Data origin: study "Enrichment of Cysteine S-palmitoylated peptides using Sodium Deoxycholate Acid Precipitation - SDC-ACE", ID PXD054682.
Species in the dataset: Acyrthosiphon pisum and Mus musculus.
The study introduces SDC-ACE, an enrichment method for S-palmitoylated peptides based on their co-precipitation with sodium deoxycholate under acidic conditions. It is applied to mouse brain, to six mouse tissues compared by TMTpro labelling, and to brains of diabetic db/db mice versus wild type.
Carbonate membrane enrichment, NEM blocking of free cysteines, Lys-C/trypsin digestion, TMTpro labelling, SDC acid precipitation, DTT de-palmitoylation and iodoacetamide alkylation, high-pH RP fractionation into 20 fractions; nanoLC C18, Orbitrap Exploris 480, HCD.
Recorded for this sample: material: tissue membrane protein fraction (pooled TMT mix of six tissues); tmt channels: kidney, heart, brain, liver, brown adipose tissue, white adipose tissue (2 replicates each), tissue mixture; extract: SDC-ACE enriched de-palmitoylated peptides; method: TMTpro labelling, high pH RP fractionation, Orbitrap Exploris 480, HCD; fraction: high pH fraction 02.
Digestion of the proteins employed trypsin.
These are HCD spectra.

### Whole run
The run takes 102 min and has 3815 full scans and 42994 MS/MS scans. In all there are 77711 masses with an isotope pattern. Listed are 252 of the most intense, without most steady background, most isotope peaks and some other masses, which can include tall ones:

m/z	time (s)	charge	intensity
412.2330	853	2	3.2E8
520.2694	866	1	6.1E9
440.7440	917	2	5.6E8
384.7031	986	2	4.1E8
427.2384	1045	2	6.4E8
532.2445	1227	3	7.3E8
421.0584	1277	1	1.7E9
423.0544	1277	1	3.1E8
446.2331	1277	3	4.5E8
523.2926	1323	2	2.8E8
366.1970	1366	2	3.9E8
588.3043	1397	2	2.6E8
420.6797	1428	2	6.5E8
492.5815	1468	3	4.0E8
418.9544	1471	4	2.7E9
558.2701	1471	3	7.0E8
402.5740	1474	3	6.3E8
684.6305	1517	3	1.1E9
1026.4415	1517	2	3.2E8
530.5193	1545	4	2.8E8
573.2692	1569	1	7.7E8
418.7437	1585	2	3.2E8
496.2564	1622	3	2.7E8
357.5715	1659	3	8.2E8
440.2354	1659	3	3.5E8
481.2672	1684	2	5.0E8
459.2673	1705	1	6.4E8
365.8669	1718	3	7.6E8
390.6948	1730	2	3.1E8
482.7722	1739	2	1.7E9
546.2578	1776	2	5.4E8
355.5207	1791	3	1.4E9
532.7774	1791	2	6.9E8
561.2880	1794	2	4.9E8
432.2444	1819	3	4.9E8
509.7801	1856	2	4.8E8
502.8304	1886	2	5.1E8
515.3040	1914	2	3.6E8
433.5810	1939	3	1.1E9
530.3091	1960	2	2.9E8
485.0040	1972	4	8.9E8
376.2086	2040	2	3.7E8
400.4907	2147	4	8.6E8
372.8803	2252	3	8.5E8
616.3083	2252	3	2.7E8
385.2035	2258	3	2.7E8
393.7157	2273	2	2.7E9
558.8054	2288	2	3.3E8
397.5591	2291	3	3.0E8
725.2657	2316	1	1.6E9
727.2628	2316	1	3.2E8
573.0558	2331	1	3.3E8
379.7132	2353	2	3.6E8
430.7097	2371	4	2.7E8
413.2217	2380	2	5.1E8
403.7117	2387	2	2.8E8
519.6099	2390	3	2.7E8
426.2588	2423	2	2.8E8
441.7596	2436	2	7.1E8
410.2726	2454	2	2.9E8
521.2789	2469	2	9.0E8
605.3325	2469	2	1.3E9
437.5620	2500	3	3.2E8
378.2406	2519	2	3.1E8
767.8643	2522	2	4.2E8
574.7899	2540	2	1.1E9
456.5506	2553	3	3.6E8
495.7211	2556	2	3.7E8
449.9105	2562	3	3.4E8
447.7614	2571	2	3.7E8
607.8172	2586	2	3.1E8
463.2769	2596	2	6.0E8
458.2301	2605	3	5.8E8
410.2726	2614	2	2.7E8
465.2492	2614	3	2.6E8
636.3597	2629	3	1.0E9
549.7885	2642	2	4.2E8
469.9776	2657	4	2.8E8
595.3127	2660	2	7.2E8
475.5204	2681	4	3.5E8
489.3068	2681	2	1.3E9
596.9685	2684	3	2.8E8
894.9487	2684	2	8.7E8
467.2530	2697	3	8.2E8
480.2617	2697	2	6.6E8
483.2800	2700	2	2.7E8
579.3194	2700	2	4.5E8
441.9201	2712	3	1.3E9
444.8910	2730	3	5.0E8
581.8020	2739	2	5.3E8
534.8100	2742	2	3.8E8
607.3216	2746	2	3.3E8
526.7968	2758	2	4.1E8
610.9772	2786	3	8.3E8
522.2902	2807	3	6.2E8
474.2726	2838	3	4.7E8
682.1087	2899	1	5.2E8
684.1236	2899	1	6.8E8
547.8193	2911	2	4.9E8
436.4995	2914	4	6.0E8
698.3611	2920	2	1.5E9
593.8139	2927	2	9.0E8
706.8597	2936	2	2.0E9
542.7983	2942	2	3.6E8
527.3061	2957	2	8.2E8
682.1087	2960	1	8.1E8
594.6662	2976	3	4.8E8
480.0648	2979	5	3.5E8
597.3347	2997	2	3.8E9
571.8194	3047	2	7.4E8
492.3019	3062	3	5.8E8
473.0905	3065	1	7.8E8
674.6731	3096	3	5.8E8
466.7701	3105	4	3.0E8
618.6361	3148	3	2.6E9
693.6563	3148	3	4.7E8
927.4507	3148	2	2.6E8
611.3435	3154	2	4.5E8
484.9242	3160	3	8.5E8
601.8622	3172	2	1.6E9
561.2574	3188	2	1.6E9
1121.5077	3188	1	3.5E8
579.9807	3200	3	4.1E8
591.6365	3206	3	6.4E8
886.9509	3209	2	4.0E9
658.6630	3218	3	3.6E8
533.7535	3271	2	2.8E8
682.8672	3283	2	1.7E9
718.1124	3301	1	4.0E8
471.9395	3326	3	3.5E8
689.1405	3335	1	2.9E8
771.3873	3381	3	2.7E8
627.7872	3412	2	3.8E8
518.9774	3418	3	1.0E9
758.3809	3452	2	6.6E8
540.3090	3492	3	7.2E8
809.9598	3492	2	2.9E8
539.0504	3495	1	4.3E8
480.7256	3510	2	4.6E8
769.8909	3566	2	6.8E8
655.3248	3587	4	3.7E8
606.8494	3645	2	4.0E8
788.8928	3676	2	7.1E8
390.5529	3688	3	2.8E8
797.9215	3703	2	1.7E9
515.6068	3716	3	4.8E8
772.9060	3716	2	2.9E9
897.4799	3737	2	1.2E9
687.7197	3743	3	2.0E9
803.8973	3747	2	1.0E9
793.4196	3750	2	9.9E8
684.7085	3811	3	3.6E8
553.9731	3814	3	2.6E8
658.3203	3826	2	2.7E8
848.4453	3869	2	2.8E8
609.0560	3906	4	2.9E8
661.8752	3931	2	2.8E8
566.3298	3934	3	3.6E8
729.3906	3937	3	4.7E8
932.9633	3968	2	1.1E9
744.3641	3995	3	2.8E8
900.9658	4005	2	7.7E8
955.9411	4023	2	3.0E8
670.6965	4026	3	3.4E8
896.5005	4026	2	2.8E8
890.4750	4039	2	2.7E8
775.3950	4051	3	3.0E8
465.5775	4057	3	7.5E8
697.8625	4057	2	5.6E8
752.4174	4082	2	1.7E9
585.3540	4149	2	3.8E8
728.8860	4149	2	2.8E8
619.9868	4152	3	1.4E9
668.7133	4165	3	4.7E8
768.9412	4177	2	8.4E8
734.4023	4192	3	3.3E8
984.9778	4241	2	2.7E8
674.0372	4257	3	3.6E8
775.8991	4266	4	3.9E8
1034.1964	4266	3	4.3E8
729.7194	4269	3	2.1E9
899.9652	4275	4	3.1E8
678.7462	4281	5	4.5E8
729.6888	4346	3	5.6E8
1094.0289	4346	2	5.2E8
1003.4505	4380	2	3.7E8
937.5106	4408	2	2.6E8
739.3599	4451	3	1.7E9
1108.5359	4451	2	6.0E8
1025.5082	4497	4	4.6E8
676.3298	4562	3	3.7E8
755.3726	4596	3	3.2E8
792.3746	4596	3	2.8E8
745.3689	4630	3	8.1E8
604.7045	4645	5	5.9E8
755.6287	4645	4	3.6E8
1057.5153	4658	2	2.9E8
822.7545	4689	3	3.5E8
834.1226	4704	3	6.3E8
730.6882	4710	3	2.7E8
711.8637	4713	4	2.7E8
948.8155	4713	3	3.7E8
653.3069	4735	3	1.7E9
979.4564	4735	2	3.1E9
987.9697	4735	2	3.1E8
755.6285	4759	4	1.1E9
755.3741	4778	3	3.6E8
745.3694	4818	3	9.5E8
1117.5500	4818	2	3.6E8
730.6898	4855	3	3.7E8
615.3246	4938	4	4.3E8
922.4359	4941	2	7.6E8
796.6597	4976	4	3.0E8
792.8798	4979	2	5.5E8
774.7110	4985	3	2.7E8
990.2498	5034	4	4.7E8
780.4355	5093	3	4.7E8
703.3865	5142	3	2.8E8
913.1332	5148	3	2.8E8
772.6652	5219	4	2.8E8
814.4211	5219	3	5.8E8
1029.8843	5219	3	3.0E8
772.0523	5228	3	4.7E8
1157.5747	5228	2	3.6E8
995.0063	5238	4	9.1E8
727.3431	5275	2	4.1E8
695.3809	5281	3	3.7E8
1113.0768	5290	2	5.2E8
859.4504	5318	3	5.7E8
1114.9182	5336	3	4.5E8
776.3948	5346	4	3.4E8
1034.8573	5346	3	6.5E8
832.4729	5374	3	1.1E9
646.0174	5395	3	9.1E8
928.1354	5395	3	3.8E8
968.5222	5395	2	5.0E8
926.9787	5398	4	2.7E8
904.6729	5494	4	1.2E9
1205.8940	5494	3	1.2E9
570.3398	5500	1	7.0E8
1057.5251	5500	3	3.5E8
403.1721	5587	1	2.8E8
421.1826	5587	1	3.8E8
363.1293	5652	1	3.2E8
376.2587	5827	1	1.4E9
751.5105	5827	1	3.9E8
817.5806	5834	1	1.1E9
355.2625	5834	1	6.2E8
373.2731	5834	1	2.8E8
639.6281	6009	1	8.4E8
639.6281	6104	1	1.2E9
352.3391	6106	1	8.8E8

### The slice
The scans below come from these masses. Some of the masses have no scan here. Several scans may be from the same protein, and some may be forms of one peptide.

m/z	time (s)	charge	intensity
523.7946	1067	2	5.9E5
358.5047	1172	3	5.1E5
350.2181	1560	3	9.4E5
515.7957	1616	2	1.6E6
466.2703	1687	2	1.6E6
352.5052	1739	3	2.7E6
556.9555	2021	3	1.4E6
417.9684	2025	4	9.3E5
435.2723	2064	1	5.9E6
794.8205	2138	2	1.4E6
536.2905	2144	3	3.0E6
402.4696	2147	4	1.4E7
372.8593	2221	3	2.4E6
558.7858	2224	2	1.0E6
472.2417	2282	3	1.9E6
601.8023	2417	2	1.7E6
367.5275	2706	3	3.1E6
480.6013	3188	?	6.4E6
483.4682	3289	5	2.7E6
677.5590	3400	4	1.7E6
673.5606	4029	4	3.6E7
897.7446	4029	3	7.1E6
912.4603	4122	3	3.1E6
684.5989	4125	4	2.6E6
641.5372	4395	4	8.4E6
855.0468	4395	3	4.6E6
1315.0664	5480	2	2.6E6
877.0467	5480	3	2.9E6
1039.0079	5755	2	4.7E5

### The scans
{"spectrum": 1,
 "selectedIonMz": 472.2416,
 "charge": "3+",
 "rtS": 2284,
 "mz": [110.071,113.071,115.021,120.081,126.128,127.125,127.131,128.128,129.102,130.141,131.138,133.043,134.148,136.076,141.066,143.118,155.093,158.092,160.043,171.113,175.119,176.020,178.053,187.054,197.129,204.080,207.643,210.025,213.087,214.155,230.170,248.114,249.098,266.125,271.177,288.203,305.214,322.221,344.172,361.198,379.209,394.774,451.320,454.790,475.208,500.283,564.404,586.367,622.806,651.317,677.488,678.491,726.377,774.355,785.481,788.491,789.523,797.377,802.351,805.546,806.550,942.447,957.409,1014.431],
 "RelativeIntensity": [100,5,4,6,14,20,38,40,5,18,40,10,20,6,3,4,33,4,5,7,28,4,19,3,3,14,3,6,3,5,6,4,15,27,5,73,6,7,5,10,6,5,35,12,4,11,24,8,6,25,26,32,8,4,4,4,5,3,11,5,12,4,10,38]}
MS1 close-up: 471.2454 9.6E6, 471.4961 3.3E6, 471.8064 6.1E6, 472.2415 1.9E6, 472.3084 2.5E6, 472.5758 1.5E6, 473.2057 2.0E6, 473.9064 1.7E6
Ranked matches:
1. LGC(+57.02)TRTPEPDIR (99%)
What each peak is: Imm-C(cam) (133.043), a2+ (143.118), y1-NH3+ (158.092), b2+ (171.113), y1+ (175.119), y2-NH3+ (271.177), y2+ (288.203), y4+ (500.283), y10++ (622.806), y11++ (651.317), y6+ (726.377)

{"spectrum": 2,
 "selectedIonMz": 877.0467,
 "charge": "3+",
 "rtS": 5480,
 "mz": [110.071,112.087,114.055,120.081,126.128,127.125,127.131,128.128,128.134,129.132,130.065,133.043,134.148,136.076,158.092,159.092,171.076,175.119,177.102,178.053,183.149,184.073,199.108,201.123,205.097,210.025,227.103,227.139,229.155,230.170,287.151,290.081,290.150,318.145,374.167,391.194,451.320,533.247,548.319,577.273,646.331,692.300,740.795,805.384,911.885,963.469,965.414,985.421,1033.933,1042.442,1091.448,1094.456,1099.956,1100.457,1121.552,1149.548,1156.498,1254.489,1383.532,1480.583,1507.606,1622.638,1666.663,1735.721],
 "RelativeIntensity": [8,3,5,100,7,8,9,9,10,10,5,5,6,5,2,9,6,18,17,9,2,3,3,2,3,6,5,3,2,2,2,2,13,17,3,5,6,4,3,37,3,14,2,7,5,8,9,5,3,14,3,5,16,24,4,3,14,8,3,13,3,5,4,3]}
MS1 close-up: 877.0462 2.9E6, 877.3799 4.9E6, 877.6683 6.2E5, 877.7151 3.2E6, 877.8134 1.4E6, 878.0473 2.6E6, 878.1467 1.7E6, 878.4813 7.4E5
Ranked matches:
1. (+42.01)-AGFLDNFRWPEC(+57.02)EC(+57.02)IDWSER (99%)
What each peak is: Imm-R-NH3 (112.087), b1+ (114.055), Imm-F (120.081), Imm-C(cam) (133.043), y1-NH3+ (158.092), Imm-W (159.092), b2+ (171.076), y1+ (175.119), internal GF-CO (177.102), internal PE-CO (199.108), internal GF (205.097), internal PE (227.103), internal EC(+57.02) (290.081), a3+ (290.150), b3+ (318.145), y3-NH3+ (374.167), y3+ (391.194), internal DNFR (533.247), y4+ (577.273), y5+ (692.300), y11++ (740.795), y6+ (805.384), y13++ (911.885), b8+ (963.469), y7+ (965.414), y14++ (985.421), y15-NH3++ (1033.933), y15++ (1042.442), y16-NH3++ (1091.448), y8+ (1094.456), y16++ (1099.956), y16++ isotope (1100.457), a9+ (1121.552), b9+ (1149.548), y17++ (1156.498), y9+ (1254.489), y10+ (1383.532), y11+ (1480.583), y12+ (1666.663)

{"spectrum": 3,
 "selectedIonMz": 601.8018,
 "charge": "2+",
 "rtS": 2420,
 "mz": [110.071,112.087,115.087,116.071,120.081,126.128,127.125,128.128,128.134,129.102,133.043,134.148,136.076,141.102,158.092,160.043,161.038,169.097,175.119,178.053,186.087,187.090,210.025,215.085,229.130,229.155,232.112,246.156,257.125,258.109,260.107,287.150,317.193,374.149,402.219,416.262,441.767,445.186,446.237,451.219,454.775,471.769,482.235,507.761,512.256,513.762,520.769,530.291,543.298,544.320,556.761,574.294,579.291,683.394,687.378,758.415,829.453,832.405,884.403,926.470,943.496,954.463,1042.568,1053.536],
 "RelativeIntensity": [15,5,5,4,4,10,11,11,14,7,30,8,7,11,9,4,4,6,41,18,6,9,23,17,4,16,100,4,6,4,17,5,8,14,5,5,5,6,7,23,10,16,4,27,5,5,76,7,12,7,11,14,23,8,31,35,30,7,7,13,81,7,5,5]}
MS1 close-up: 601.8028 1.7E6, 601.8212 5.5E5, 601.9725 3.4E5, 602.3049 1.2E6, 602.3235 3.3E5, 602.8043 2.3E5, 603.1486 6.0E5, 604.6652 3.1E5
Ranked matches:
1. C(+57.02)VNAALQEAAR (99%)
What each peak is: Imm-R-NH3 (112.087), a1+ (133.043), y1-NH3+ (158.092), y1+ (175.119), internal NA (186.087), y2-NH3+ (229.130), a2+ (232.112), y2+ (246.156), internal NAA (257.125), internal QE (258.109), b2+ (260.107), y3+ (317.193), b3+ (374.149), b4+ (445.186), y4+ (446.237), y5+ (574.294), y6+ (687.378), y7+ (758.415), y8+ (829.453), y9-NH3+ (926.470), y9+ (943.496), y10+ (1042.568)

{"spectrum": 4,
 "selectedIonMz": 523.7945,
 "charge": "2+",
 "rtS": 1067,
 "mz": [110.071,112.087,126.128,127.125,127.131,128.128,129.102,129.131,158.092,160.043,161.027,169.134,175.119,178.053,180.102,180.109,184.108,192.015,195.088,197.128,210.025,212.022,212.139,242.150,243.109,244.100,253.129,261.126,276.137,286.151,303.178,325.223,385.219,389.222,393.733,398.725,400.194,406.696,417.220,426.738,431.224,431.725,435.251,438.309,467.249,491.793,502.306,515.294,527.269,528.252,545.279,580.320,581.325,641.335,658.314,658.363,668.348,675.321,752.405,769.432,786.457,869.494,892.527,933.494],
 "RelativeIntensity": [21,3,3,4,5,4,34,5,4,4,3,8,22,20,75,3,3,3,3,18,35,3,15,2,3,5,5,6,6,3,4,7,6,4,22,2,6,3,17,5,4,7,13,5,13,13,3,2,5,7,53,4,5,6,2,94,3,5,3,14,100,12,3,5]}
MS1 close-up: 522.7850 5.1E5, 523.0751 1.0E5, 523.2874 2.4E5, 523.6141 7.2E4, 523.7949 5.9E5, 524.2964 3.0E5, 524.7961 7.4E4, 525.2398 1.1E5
Ranked matches:
1. LM(+15.99)KLQNQR (99%)
What each peak is: Imm-R-NH3 (112.087), y1-NH3+ (158.092), y1+ (175.119), b2-CH4SO+ (197.128), internal LQ (242.150), internal QN (243.109), b2+ (261.126), internal M(+15.99)K (276.137), y2-NH3+ (286.151), y2+ (303.178), b3-CH4SO+ (325.223), y6-NH3++ (385.219), b3+ (389.222), y6++ (393.733), y3-NH3+ (400.194), y3+ (417.220), y7-CH4SO++ (435.251), b4-CH4SO+ (438.309), y7++ (467.249), precursor-CH4SO++ (491.793), b4+ (502.306), y4-H2O+ (527.269), y4-NH3+ (528.252), y4+ (545.279), y5-NH3+ (641.335), y5+ (658.363), y6-NH3+ (769.432), y6+ (786.457), y7-CH4SO+ (869.494), y7+ (933.494)

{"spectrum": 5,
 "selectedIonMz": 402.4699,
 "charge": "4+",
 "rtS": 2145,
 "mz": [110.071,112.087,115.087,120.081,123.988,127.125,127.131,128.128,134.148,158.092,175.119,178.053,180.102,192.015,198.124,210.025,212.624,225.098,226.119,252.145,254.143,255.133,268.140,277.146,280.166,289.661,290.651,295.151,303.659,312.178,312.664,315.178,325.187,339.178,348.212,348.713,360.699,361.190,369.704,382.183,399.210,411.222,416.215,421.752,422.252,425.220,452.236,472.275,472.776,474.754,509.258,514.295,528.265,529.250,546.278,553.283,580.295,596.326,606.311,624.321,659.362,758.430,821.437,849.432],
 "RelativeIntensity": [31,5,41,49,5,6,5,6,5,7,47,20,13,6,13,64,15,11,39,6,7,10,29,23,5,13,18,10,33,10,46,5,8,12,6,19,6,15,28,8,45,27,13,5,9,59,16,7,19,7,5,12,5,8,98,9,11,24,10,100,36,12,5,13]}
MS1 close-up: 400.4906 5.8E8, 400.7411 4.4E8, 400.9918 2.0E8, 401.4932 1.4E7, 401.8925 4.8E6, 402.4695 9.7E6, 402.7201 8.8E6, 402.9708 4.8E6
Ranked matches:
1. RASHTAPQVLFSHR (99%)
What each peak is: Imm-H (110.071), Imm-R-NH3 (112.087), Imm-F (120.081), b3++ (158.092), y1+ (175.119), internal PQ-CO (198.124), internal SH (225.098), internal PQ (226.119), b5-H2O++ (268.140), b5++ (277.146), y2-NH3+ (295.151), b6-H2O++ (303.659), y2+ (312.178), b6++ (312.664), b3+ (315.178), internal PQV (325.187), b7++ (361.190), y3-NH3+ (382.183), y3+ (399.210), b8-H2O++ (416.215), b8++ (425.220), b4+ (452.236), b9++ (474.754), y4-H2O+ (528.265), y4-NH3+ (529.250), y4+ (546.278), b5+ (553.283), a6+ (596.326), b6-H2O+ (606.311), b6+ (624.321), y5+ (659.362), y6+ (758.430), a8+ (821.437), b8+ (849.432)

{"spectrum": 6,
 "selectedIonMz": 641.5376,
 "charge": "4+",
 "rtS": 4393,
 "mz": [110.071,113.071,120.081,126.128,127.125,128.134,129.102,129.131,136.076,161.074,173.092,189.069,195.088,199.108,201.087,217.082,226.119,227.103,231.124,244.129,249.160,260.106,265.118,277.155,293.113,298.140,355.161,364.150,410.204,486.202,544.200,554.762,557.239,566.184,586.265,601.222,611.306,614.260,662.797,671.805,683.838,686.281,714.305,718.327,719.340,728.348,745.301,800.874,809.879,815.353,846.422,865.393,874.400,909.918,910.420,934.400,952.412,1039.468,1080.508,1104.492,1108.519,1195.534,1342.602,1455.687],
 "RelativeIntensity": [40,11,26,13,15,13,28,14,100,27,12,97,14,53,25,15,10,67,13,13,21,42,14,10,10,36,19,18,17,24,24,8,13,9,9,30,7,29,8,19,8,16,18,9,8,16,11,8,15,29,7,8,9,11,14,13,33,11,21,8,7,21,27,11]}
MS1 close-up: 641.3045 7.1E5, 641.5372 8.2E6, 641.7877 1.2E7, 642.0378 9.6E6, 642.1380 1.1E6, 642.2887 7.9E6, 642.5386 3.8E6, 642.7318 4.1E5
Ranked matches:
1. MGAPEAGMAEYLFDKHTLGHGDES (99%)
What each peak is: Imm-H (110.071), Imm-F (120.081), Imm-Y (136.076), a2+ (161.074), internal EA-CO (173.092), b2+ (189.069), internal GH (195.088), internal PE-CO (199.108), internal EA (201.087), y2-H2O+ (217.082), internal GAP (226.119), internal PE (227.103), internal DK (244.129), internal YL-CO (249.160), b3+ (260.106), internal EY-CO (265.118), internal YL (277.155), internal EY (293.113), internal APE (298.140), internal GAPE (355.161), internal AEY (364.150), b5+ (486.202), y5+ (544.200), b6+ (557.239), a7+ (586.265), y6+ (601.222), b7+ (614.260), y12-H2O++ (662.797), y12++ (671.805), y7+ (714.305), y13-H2O++ (719.340), y13++ (728.348), b8+ (745.301), y14-H2O++ (800.874), y14++ (809.879), y8+ (815.353), y15-H2O++ (865.393), y15++ (874.400), y16++ (909.918), y16++ isotope (910.420), y9-H2O+ (934.400), y9+ (952.412), y19++ (1039.468), y10+ (1080.508), y11+ (1195.534), y12+ (1342.602), y13+ (1455.687)

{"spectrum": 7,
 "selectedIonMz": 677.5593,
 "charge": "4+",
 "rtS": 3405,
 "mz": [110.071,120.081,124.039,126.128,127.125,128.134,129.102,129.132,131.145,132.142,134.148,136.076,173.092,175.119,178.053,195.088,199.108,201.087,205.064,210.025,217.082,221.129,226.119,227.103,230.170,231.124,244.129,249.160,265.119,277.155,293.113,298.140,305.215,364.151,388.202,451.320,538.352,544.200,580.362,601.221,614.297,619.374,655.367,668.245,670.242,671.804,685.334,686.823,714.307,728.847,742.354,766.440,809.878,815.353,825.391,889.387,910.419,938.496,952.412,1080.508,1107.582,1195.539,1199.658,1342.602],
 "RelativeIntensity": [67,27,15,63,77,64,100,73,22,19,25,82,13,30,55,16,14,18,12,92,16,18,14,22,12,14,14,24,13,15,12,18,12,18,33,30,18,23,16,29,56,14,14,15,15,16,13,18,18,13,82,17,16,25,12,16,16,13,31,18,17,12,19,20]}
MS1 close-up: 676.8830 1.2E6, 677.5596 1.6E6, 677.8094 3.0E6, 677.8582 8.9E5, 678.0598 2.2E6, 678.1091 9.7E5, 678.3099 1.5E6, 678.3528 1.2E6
Relative to scan 6, the neutral mass is about 144.09 Da heavier. Shared peaks include scan 6's y7+, y8+, y9+, y10+, y11+, y12+, y12++ and y14++. Shifted by that mass: scan 6's b8+ to 889.387 (b9+ here).
Ranked matches:
1. KMGAPEAGM(+15.99)AEYLFDKHTLGHGDES (99%)
What each peak is: Imm-H (110.071), Imm-F (120.081), Imm-Y (136.076), y2-H2O+ (217.082), internal GAP (226.119), internal APE (298.140), internal AEY (364.151), b4+ (388.202), y5+ (544.200), y6+ (601.221), b6+ (614.297), y12++ (671.804), b7+ (685.334), y7+ (714.307), b8+ (742.354), y14++ (809.878), y8+ (815.353), b9-CH4SO+ (825.391), b9+ (889.387), y9+ (952.412), y10+ (1080.508), y11+ (1195.539), y12+ (1342.602)

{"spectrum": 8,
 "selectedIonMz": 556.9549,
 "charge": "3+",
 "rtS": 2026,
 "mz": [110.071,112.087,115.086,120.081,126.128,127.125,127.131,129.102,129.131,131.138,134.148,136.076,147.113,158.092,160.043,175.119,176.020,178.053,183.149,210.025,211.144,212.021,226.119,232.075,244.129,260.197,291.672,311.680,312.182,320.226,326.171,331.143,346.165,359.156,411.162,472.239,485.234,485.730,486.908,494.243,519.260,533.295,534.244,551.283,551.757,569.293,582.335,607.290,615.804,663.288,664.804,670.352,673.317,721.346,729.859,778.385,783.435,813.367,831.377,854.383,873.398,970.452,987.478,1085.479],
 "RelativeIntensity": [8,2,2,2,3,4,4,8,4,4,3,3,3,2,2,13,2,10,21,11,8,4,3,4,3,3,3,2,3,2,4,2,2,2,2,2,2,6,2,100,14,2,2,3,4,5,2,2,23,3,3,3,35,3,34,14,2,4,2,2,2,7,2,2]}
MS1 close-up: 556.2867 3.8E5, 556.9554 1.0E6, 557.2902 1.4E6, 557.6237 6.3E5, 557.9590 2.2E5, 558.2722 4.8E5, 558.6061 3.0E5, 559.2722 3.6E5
Ranked matches:
1. LPLDKDPAREC(+57.02)AQR (99%)
What each peak is: Imm-R-NH3 (112.087), y1-NH3+ (158.092), y1+ (175.119), a2+ (183.149), b2+ (211.144), internal C(+57.02)A (232.075), internal DK (244.129), internal PLD (326.171), internal DKD (359.156), internal LDKD (472.239), y8-H2O++ (485.234), y8-NH3++ (485.730), y12+++ (486.908), y8++ (494.243), y13+++ (519.260), y4+ (534.244), precursor-NH3+++ (551.283), y9++ (551.757), internal PLDKD (569.293), y10-NH3++ (607.290), y10++ (615.804), y5+ (663.288), y11-NH3++ (664.804), y11++ (673.317), y12-NH3++ (721.346), y12++ (729.859), y13++ (778.385), y7-NH3+ (873.398), y8-NH3+ (970.452), y8+ (987.478), y9-NH3+ (1085.479)

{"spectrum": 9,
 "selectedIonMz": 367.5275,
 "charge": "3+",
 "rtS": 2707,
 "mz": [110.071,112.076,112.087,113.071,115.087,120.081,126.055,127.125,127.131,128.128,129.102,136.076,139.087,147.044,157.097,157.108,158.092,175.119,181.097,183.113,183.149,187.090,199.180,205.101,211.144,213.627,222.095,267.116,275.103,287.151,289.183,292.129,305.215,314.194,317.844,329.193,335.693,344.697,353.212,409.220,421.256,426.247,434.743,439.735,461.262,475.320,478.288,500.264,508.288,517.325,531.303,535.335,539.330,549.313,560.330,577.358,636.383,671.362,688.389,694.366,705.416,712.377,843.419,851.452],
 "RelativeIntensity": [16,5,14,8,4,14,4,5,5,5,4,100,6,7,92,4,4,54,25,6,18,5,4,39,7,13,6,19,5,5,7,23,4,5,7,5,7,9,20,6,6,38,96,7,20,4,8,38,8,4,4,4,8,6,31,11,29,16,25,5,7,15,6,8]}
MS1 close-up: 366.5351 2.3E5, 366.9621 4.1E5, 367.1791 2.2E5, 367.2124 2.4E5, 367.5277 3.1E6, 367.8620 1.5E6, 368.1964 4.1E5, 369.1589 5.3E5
Ranked matches:
1. TMYQVFRR (99%)
What each peak is: Imm-R-NH3 (112.087), Imm-F (120.081), Imm-Y (136.076), y1-H2O+ (157.108), y1-NH3+ (158.092), y1+ (175.119), a2+ (205.101), y4++ (289.183), internal YQ (292.129), y2-NH3+ (314.194), y5-NH3++ (344.697), y5++ (353.212), y6++ (434.743), y3-NH3+ (461.262), y3+ (478.288), y7++ (500.264), internal QVFR (531.303), y4-NH3+ (560.330), y4+ (577.358), y5-NH3+ (688.389), y5+ (705.416), y6-NH3+ (851.452)

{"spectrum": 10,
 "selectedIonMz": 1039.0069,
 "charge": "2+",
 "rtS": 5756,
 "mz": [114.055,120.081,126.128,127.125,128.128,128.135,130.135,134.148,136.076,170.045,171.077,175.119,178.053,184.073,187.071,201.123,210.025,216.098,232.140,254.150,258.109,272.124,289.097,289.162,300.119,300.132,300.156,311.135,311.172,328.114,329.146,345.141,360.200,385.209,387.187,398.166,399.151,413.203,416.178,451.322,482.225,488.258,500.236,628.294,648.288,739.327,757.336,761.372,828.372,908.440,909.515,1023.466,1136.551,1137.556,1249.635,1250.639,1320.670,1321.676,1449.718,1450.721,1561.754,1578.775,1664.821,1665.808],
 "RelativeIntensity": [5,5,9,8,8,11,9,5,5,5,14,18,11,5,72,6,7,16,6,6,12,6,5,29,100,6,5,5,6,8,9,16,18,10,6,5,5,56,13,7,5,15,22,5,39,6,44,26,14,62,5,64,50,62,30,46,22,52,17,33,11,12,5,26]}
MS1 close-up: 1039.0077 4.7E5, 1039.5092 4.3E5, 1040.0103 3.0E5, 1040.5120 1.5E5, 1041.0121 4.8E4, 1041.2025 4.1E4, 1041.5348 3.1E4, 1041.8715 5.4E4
Ranked matches:
1. (+42.01)-AGELSQEALLDFLC(+57.02)QAGGR (99%)
What each peak is: b1+ (114.055), Imm-F (120.081), b2+ (171.077), y1+ (175.119), internal GE (187.071), internal LS (201.123), internal SQ (216.098), y2+ (232.140), internal QE (258.109), a3+ (272.124), internal C(+57.02)Q (289.097), y3+ (289.162), b3+ (300.119), internal GEL (300.156), internal QEA-H2O (311.135), internal QEA (329.146), internal SQE (345.141), y4+ (360.200), a4+ (385.209), internal GELS (387.187), b4+ (413.203), internal SQEA (416.178), b5-H2O+ (482.225), y5+ (488.258), b5+ (500.236), b6+ (628.294), y6+ (648.288), b7-H2O+ (739.327), b7+ (757.336), y7+ (761.372), b8+ (828.372), y8+ (908.440), y9+ (1023.466), y10+ (1136.551), y10+ isotope (1137.556), y11+ (1249.635), y11+ isotope (1250.639), y12+ (1320.670), y13+ (1449.718)

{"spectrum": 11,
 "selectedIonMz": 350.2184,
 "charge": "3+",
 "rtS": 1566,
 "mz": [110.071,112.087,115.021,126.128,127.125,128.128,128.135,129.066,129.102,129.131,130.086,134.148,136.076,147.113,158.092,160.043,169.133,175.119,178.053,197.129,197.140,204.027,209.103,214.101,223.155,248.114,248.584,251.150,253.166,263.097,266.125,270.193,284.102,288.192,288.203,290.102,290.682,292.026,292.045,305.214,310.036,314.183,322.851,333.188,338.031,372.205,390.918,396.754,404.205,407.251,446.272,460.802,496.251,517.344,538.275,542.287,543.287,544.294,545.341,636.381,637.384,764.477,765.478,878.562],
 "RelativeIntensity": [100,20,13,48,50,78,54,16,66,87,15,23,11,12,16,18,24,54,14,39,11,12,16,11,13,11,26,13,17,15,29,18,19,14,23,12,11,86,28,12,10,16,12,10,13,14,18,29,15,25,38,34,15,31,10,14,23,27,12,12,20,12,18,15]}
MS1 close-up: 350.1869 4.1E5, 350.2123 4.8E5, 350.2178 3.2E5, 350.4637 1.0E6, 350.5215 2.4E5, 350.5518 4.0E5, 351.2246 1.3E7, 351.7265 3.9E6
Ranked matches:
1. LRHPVLGTR (99%)
What each peak is: Imm-H (110.071), Imm-R-NH3 (112.087), y1-NH3+ (158.092), y1+ (175.119), b2-NH3+ (253.166), b2+ (270.193), y3+ (333.188), b3+ (407.251), y4+ (446.272), y5+ (545.341)

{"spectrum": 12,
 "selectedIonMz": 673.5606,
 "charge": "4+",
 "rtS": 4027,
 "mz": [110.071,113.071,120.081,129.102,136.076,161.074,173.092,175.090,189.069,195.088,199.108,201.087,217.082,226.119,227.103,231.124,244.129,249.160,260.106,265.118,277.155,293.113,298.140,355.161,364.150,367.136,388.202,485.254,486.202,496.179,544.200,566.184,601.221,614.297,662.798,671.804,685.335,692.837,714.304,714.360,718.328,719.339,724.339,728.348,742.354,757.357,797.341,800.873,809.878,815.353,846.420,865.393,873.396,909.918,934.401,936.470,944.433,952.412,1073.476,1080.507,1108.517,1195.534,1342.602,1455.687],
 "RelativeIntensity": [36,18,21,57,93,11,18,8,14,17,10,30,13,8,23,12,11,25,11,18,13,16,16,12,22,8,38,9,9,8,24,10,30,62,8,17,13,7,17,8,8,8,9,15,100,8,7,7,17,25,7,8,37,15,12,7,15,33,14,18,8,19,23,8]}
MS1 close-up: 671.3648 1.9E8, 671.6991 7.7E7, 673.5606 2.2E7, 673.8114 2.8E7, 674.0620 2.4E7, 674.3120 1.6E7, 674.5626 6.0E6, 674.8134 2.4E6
Relative to scan 7, the neutral mass is about 15.99 Da lighter. Recurring here: that scan's y7+, y8+, y9+, y10+, y11+, y12+, y12++ and y14++. Moved by the same mass: that scan's b9+ to 873.396.
Ranked matches:
1. KMGAPEAGMAEYLFDKHTLGHGDES (99%)
What each peak is: Imm-H (110.071), Imm-F (120.081), Imm-Y (136.076), internal MG-CO (161.074), internal EA-CO (173.092), internal MG (189.069), internal GH (195.088), internal PE-CO (199.108), internal EA (201.087), y2-H2O+ (217.082), internal GAP (226.119), internal PE (227.103), internal DK (244.129), internal YL-CO (249.160), internal MGA (260.106), internal EY-CO (265.118), internal YL (277.155), internal EY (293.113), internal APE (298.140), internal GAPE (355.161), internal AEY (364.150), internal GHGD (367.136), b4+ (388.202), b5+ (485.254), internal PEAGM (486.202), y5+ (544.200), y6+ (601.221), b6+ (614.297), y12-H2O++ (662.798), y12++ (671.804), b7+ (685.335), y7+ (714.304), a8+ (714.360), y13-H2O++ (719.339), b8-H2O+ (724.339), y13++ (728.348), b8+ (742.354), y8-H2O+ (797.341), y14-H2O++ (800.873), y14++ (809.878), y8+ (815.353), y15-H2O++ (865.393), b9+ (873.396), y16++ (909.918), y9-H2O+ (934.401), b10+ (944.433), y9+ (952.412), b11+ (1073.476), y10+ (1080.507), y11+ (1195.534), y12+ (1342.602), y13+ (1455.687)

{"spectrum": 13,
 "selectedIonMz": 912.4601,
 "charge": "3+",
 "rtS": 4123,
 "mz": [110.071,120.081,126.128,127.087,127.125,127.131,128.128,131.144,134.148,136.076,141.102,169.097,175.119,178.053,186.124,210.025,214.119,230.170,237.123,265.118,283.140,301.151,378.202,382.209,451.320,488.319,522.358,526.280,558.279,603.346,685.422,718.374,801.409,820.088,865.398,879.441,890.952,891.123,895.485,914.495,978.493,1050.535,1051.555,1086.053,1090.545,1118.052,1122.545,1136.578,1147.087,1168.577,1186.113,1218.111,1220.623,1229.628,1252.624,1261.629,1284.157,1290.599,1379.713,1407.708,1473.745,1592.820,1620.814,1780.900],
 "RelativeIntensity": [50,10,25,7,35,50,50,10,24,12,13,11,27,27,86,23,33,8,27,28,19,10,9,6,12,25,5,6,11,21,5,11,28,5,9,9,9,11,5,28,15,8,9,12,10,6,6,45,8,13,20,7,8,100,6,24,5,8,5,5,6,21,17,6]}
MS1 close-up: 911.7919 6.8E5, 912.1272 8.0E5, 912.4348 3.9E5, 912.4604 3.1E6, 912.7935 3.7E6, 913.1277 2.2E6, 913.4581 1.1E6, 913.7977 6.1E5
Ranked matches:
1. NVSVTAYRPLGGSGGGFHLM(+15.99)DDTVIR (90%)
What each peak is: Imm-H (110.071), Imm-F (120.081), Imm-Y (136.076), y1+ (175.119), a2+ (186.124), b2+ (214.119), b3-H2O+ (283.140), b3+ (301.151), b4-H2O+ (382.209), y4+ (488.319), y9-CH4SO++ (526.280), y9++ (558.279), y5+ (603.346), y6+ (718.374), y7-CH4SO+ (801.409), b18++ (879.441), precursor-CH4SO+++ (891.123), y8-CH4SO+ (914.495), y8+ (978.493), y9-CH4SO+ (1051.555), y21-CH4SO++ (1086.053), y21++ (1118.052), y22-CH4SO++ (1136.578), y22++ (1168.577), y23-CH4SO++ (1186.113), y23++ (1218.111), y24-CH4SO++ (1229.628), y24-H2O++ (1252.624), y24++ (1261.629), b16+ (1473.745), a17+ (1592.820), b17+ (1620.814), y18-CH4SO+ (1780.900)

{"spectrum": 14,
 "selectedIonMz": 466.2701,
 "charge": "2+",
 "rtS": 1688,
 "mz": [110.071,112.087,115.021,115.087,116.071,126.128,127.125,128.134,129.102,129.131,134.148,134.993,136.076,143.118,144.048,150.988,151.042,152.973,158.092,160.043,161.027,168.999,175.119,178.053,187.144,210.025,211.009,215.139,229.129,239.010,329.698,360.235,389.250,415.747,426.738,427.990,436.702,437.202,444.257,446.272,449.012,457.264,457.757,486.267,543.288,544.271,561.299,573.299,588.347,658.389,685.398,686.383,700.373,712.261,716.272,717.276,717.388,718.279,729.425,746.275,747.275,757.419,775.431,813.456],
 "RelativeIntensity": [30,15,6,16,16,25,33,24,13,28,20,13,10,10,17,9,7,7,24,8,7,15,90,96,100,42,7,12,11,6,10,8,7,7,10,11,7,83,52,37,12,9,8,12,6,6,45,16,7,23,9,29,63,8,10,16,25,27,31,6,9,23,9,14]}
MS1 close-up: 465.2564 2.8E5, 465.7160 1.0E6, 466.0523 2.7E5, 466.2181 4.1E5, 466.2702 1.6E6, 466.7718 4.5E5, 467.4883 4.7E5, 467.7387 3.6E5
Ranked matches:
1. TLRDSLAR (99%)
What each peak is: Imm-R-NH3 (112.087), y1-NH3+ (158.092), y1+ (175.119), a2+ (187.144), b2+ (215.139), y2-NH3+ (229.129), y7++ (415.747), y4+ (446.272), precursor-H2O++ (457.264), precursor-NH3++ (457.757), b4+ (486.267), y5-H2O+ (543.288), y5-NH3+ (544.271), y5+ (561.299), b5+ (573.299), a6+ (658.389), b6+ (686.383), y6-NH3+ (700.373), a7+ (729.425), b7+ (757.419), y7-NH3+ (813.456)

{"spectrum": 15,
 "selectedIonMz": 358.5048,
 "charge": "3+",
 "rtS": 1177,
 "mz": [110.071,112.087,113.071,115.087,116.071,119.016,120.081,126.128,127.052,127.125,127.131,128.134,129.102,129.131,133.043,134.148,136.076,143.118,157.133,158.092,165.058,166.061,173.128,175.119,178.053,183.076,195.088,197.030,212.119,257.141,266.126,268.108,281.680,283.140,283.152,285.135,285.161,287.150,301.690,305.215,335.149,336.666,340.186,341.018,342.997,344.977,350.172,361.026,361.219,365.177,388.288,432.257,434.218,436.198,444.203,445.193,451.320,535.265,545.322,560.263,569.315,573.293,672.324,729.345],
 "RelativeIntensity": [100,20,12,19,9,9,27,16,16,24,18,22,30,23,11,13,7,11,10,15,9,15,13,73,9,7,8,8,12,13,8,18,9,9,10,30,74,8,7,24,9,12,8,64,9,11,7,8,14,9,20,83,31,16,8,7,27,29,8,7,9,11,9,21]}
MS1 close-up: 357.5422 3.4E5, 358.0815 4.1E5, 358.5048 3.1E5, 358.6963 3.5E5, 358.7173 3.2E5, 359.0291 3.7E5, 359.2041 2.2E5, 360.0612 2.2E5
Ranked matches:
1. LAC(+57.02)GHVC(+57.02)TR (99%)
What each peak is: Imm-H (110.071), Imm-R-NH3 (112.087), Imm-C(cam) (133.043), a2+ (157.133), y1-NH3+ (158.092), y1+ (175.119), y5++ (336.666), y6++ (365.177), y3+ (436.198), y7++ (445.193), y4+ (535.265), y5+ (672.324), y6+ (729.345)

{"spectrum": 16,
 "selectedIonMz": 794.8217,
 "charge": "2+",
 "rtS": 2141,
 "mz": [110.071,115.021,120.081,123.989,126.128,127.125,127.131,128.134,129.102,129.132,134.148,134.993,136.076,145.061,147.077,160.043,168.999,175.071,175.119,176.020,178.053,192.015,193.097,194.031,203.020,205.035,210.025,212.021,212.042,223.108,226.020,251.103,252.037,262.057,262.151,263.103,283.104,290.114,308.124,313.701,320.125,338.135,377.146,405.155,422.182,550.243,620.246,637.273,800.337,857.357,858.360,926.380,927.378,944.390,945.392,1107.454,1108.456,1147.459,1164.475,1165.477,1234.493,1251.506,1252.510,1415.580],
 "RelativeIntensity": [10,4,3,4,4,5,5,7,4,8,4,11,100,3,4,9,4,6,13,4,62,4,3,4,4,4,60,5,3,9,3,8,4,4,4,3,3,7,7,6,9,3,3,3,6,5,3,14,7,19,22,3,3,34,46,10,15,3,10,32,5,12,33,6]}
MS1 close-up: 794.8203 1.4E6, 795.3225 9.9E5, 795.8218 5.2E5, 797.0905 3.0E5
Ranked matches:
1. SSYSGYSGYSQC(+57.02)SR (99%)
What each peak is: Imm-Y (136.076), a2+ (147.077), b2+ (175.071), y1+ (175.119), y2+ (262.151), internal YSG-H2O (290.114), internal YSG (308.124), b3-H2O+ (320.125), b3+ (338.135), y3-NH3+ (405.155), y3+ (422.182), y4+ (550.243), y5-NH3+ (620.246), y5+ (637.273), y6+ (800.337), y7+ (857.357), y8-H2O+ (926.380), y8-H2O+ isotope (927.378), y8+ (944.390), y9+ (1107.454), y10+ (1164.475), y11+ (1251.506)

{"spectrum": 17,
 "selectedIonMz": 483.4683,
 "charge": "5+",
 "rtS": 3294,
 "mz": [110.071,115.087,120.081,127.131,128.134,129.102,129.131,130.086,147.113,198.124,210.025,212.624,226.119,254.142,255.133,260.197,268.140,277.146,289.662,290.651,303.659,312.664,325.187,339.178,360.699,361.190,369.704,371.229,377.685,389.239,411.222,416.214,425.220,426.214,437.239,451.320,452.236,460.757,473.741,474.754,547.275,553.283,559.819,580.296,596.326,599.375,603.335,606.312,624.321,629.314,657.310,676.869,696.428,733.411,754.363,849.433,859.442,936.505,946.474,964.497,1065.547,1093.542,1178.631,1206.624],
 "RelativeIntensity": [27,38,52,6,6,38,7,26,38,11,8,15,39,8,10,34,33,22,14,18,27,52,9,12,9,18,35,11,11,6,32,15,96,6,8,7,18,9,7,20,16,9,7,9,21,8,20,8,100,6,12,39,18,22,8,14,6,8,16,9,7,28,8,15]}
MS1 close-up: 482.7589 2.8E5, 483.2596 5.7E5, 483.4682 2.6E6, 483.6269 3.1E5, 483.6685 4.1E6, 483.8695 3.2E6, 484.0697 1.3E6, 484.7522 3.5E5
Against scan 5, this peptide measures about 806.45 Da heavier. Shared peaks include scan 5's b5+, b5++, b6+, b6++, b7++, b8+, b8++ and b9++.
Ranked matches:
1. RASHTAPQVLFSHREPPLELK (99%)
What each peak is: Imm-H (110.071), Imm-F (120.081), y1-H2O+ (129.102), y1-NH3+ (130.086), y1+ (147.113), internal PQ-CO (198.124), internal PQ (226.119), y2+ (260.197), b5-H2O++ (268.140), b5++ (277.146), b6-H2O++ (303.659), b6++ (312.664), internal PQV (325.187), b7++ (361.190), y3-H2O+ (371.229), y3+ (389.239), b8-H2O++ (416.214), b8++ (425.220), internal EPPL (437.239), b4+ (452.236), b9++ (474.754), b5+ (553.283), y9++ (559.819), a6+ (596.326), y5+ (599.375), y10++ (603.335), b6-H2O+ (606.312), b6+ (624.321), y11++ (676.869), y6+ (696.428), y12++ (733.411), b8+ (849.433), b15++ (859.442)

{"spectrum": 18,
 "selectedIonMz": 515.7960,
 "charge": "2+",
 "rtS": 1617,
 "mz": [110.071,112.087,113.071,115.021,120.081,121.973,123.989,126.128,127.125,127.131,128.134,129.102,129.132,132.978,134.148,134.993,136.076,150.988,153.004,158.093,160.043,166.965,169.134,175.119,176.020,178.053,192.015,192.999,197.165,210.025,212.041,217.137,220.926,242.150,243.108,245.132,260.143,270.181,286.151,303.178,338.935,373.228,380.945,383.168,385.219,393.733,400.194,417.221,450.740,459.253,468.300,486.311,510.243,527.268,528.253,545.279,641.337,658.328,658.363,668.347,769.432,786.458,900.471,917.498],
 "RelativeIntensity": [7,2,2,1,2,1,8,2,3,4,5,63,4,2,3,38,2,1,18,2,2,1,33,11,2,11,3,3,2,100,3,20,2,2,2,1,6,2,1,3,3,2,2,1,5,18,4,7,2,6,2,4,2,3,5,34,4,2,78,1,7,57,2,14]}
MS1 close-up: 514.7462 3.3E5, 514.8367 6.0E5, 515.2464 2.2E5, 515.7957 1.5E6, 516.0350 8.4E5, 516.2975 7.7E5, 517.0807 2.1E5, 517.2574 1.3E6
Compared with scan 4, this peptide measures about 16.00 Da lighter. The peaks in common include scan 4's y1+, y2+, y3+, y4+, y5+, y6+ and y6++. Shifted by that mass, divided by the ion's charge: scan 4's b2+ to 245.132, b3+ to 373.228, b4+ to 486.311, y7+ to 917.498, y7++ to 459.253.
Ranked matches:
1. LMKLQNQR (99%)
What each peak is: Imm-R-NH3 (112.087), y1-NH3+ (158.093), y1+ (175.119), a2+ (217.137), internal LQ (242.150), internal QN (243.108), b2+ (245.132), internal MK (260.143), y2-NH3+ (286.151), y2+ (303.178), b3+ (373.228), y6-NH3++ (385.219), y6++ (393.733), y3-NH3+ (400.194), y3+ (417.221), y7-NH3++ (450.740), y7++ (459.253), b4-H2O+ (468.300), b4+ (486.311), y4-H2O+ (527.268), y4-NH3+ (528.253), y4+ (545.279), y5-NH3+ (641.337), y5+ (658.363), y6-NH3+ (769.432), y6+ (786.458), y7-NH3+ (900.471), y7+ (917.498)

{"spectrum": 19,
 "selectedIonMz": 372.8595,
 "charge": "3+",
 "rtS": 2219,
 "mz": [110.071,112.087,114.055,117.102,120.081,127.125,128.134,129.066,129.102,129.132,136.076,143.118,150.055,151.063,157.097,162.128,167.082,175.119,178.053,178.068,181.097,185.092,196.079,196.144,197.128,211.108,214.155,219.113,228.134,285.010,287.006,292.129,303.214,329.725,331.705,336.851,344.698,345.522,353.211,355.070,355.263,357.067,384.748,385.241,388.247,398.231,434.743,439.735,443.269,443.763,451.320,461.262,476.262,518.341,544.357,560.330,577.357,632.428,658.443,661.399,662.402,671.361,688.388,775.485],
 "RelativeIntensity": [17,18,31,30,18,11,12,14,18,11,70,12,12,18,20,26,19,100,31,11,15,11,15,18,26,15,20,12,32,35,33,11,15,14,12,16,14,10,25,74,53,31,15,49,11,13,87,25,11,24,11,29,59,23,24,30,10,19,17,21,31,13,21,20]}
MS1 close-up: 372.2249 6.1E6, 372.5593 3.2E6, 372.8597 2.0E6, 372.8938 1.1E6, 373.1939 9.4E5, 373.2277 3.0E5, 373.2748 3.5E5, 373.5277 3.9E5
Against scan 9, this peptide measures about 16.00 Da heavier. Recurring here: scan 9's y1+, y4+, y5++ and y6++.
Ranked matches:
1. TM(+15.99)YQVFRR (98%)
What each peak is: Imm-R-NH3 (112.087), Imm-F (120.081), Imm-Y (136.076), y1+ (175.119), b2-CH4SO+ (185.092), y5-NH3++ (344.698), y5++ (353.211), y6++ (434.743), y3-NH3+ (461.262), y4-NH3+ (560.330), y4+ (577.357), y5-NH3+ (688.388)

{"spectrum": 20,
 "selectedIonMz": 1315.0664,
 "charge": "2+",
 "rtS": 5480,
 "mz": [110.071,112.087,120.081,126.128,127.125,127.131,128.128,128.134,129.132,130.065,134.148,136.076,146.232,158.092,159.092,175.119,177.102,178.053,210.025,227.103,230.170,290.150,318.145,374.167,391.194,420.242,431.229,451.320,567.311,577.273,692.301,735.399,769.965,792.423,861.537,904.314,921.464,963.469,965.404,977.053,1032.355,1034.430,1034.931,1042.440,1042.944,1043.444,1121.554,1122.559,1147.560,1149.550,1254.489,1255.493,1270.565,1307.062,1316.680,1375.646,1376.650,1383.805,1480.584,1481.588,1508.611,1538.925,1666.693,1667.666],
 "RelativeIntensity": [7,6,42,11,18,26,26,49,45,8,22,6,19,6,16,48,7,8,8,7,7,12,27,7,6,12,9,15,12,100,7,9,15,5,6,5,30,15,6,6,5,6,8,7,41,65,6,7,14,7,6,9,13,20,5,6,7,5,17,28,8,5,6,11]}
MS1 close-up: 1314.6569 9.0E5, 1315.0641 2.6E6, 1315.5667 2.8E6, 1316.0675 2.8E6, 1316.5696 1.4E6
Same neutral mass as scan 2, in a different charge state and at about the same time. Recurring here: that scan's b9+, y1+, y3+, y4+, y5+, y9+, y11+ and y15++.
Ranked matches:
1. (+42.01)-AGFLDNFRWPEC(+57.02)EC(+57.02)IDWSER (99%)
What each peak is: Imm-R-NH3 (112.087), Imm-F (120.081), y1-NH3+ (158.092), Imm-W (159.092), y1+ (175.119), a3+ (290.150), b3+ (318.145), y3-NH3+ (374.167), y3+ (391.194), b4+ (431.229), y4+ (577.273), y5+ (692.301), b8+ (963.469), y15++ (1042.440), a9+ (1121.554), a9+ isotope (1122.559), b9+ (1149.550), y9+ (1254.489), b11+ (1375.646), b11+ isotope (1376.650), y11+ (1480.584), y11+ isotope (1481.588)

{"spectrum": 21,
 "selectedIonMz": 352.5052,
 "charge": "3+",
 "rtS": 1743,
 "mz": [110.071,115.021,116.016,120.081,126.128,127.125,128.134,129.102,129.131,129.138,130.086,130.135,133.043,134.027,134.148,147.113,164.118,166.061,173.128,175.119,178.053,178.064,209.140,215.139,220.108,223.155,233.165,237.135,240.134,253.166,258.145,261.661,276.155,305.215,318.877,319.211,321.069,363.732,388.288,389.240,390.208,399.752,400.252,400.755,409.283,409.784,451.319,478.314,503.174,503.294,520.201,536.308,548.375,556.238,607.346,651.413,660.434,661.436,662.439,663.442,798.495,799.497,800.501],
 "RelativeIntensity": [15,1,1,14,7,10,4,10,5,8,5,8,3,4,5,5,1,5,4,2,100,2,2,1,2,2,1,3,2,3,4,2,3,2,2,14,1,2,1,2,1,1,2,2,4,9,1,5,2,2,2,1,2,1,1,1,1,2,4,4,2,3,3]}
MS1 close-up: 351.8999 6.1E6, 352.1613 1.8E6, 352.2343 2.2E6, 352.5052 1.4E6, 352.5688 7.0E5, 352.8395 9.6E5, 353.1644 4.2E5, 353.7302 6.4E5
Ranked matches:
1. C(+57.02)C(+57.02)KAFLEK (90%)
What each peak is: Imm-F (120.081), y1-H2O+ (129.102), y1-NH3+ (130.086), a1+ (133.043), y1+ (147.113), y2-H2O+ (258.145), y2+ (276.155), b2+ (321.069), y3+ (389.240), b4-NH3+ (503.174), b4+ (520.201), y4+ (536.308), y5+ (607.346)

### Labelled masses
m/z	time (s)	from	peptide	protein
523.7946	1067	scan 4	LM(+15.99)KLQNQR	Fth1 (or a close relative)
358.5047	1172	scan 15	LAC(+57.02)GHVC(+57.02)TR	Znfx1
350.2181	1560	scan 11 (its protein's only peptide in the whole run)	LRHPVLGTR	Man1c1 (rests on one peptide)
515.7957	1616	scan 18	LMKLQNQR	Fth1 (or a close relative)
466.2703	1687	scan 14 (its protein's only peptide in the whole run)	TLRDSLAR	Slc26a4 (rests on one peptide)
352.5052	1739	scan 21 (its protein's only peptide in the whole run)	C(+57.02)C(+57.02)KAFLEK	Acp1 (rests on one peptide)
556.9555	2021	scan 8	LPLDKDPAREC(+57.02)AQR	Plec
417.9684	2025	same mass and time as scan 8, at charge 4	LPLDKDPAREC(+57.02)AQR	Plec
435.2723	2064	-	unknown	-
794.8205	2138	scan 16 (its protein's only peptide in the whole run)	SSYSGYSGYSQC(+57.02)SR	Scn8a (rests on one peptide)
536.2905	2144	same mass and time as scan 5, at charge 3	RASHTAPQVLFSHR	Arpc2
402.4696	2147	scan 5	RASHTAPQVLFSHR	Arpc2
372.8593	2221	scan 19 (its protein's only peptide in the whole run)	TM(+15.99)YQVFRR	Acsl6 (rests on one peptide)
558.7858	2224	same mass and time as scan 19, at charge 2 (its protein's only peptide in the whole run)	TM(+15.99)YQVFRR	Acsl6 (rests on one peptide)
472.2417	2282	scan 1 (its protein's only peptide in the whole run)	LGC(+57.02)TRTPEPDIR	Adipor2 (rests on one peptide)
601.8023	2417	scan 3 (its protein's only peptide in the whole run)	C(+57.02)VNAALQEAAR	Sh3tc2 (rests on one peptide)
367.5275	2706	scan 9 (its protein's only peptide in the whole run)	TMYQVFRR	Acsl6 (rests on one peptide)
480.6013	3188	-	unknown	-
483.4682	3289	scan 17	RASHTAPQVLFSHREPPLELK	Arpc2
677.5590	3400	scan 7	KMGAPEAGM(+15.99)AEYLFDKHTLGHGDES	Fth1
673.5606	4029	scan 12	KMGAPEAGMAEYLFDKHTLGHGDES	Fth1
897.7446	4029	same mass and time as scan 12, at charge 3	KMGAPEAGMAEYLFDKHTLGHGDES	Fth1
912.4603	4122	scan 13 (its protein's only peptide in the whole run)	NVSVTAYRPLGGSGGGFHLM(+15.99)DDTVIR	Akr1e2 (rests on one peptide)
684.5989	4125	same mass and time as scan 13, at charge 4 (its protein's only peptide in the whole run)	NVSVTAYRPLGGSGGGFHLM(+15.99)DDTVIR	Akr1e2 (rests on one peptide)
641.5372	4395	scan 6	MGAPEAGMAEYLFDKHTLGHGDES	Fth1
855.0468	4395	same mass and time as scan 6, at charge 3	MGAPEAGMAEYLFDKHTLGHGDES	Fth1
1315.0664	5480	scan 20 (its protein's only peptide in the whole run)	(+42.01)-AGFLDNFRWPEC(+57.02)EC(+57.02)IDWSER	Tmem50b (rests on one peptide)
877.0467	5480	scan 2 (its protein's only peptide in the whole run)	(+42.01)-AGFLDNFRWPEC(+57.02)EC(+57.02)IDWSER	Tmem50b (rests on one peptide)
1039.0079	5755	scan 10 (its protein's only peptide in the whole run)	(+42.01)-AGELSQEALLDFLC(+57.02)QAGGR	Sowahb (rests on one peptide)

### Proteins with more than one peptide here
- Scans 4, 6, 7, 12 and 18: 3 peptides of Ferritin heavy chain (Fth1, P09528). These scans cover residues 70-77 and 158-182 of its 182 residues. 1 of the peptides could also come from a close relative.
- Scans 5 and 17: 2 peptides of Actin-related protein 2/3 complex subunit 2 (Arpc2, Q9CVB6). These scans cover residues 190-210 of its 300 residues.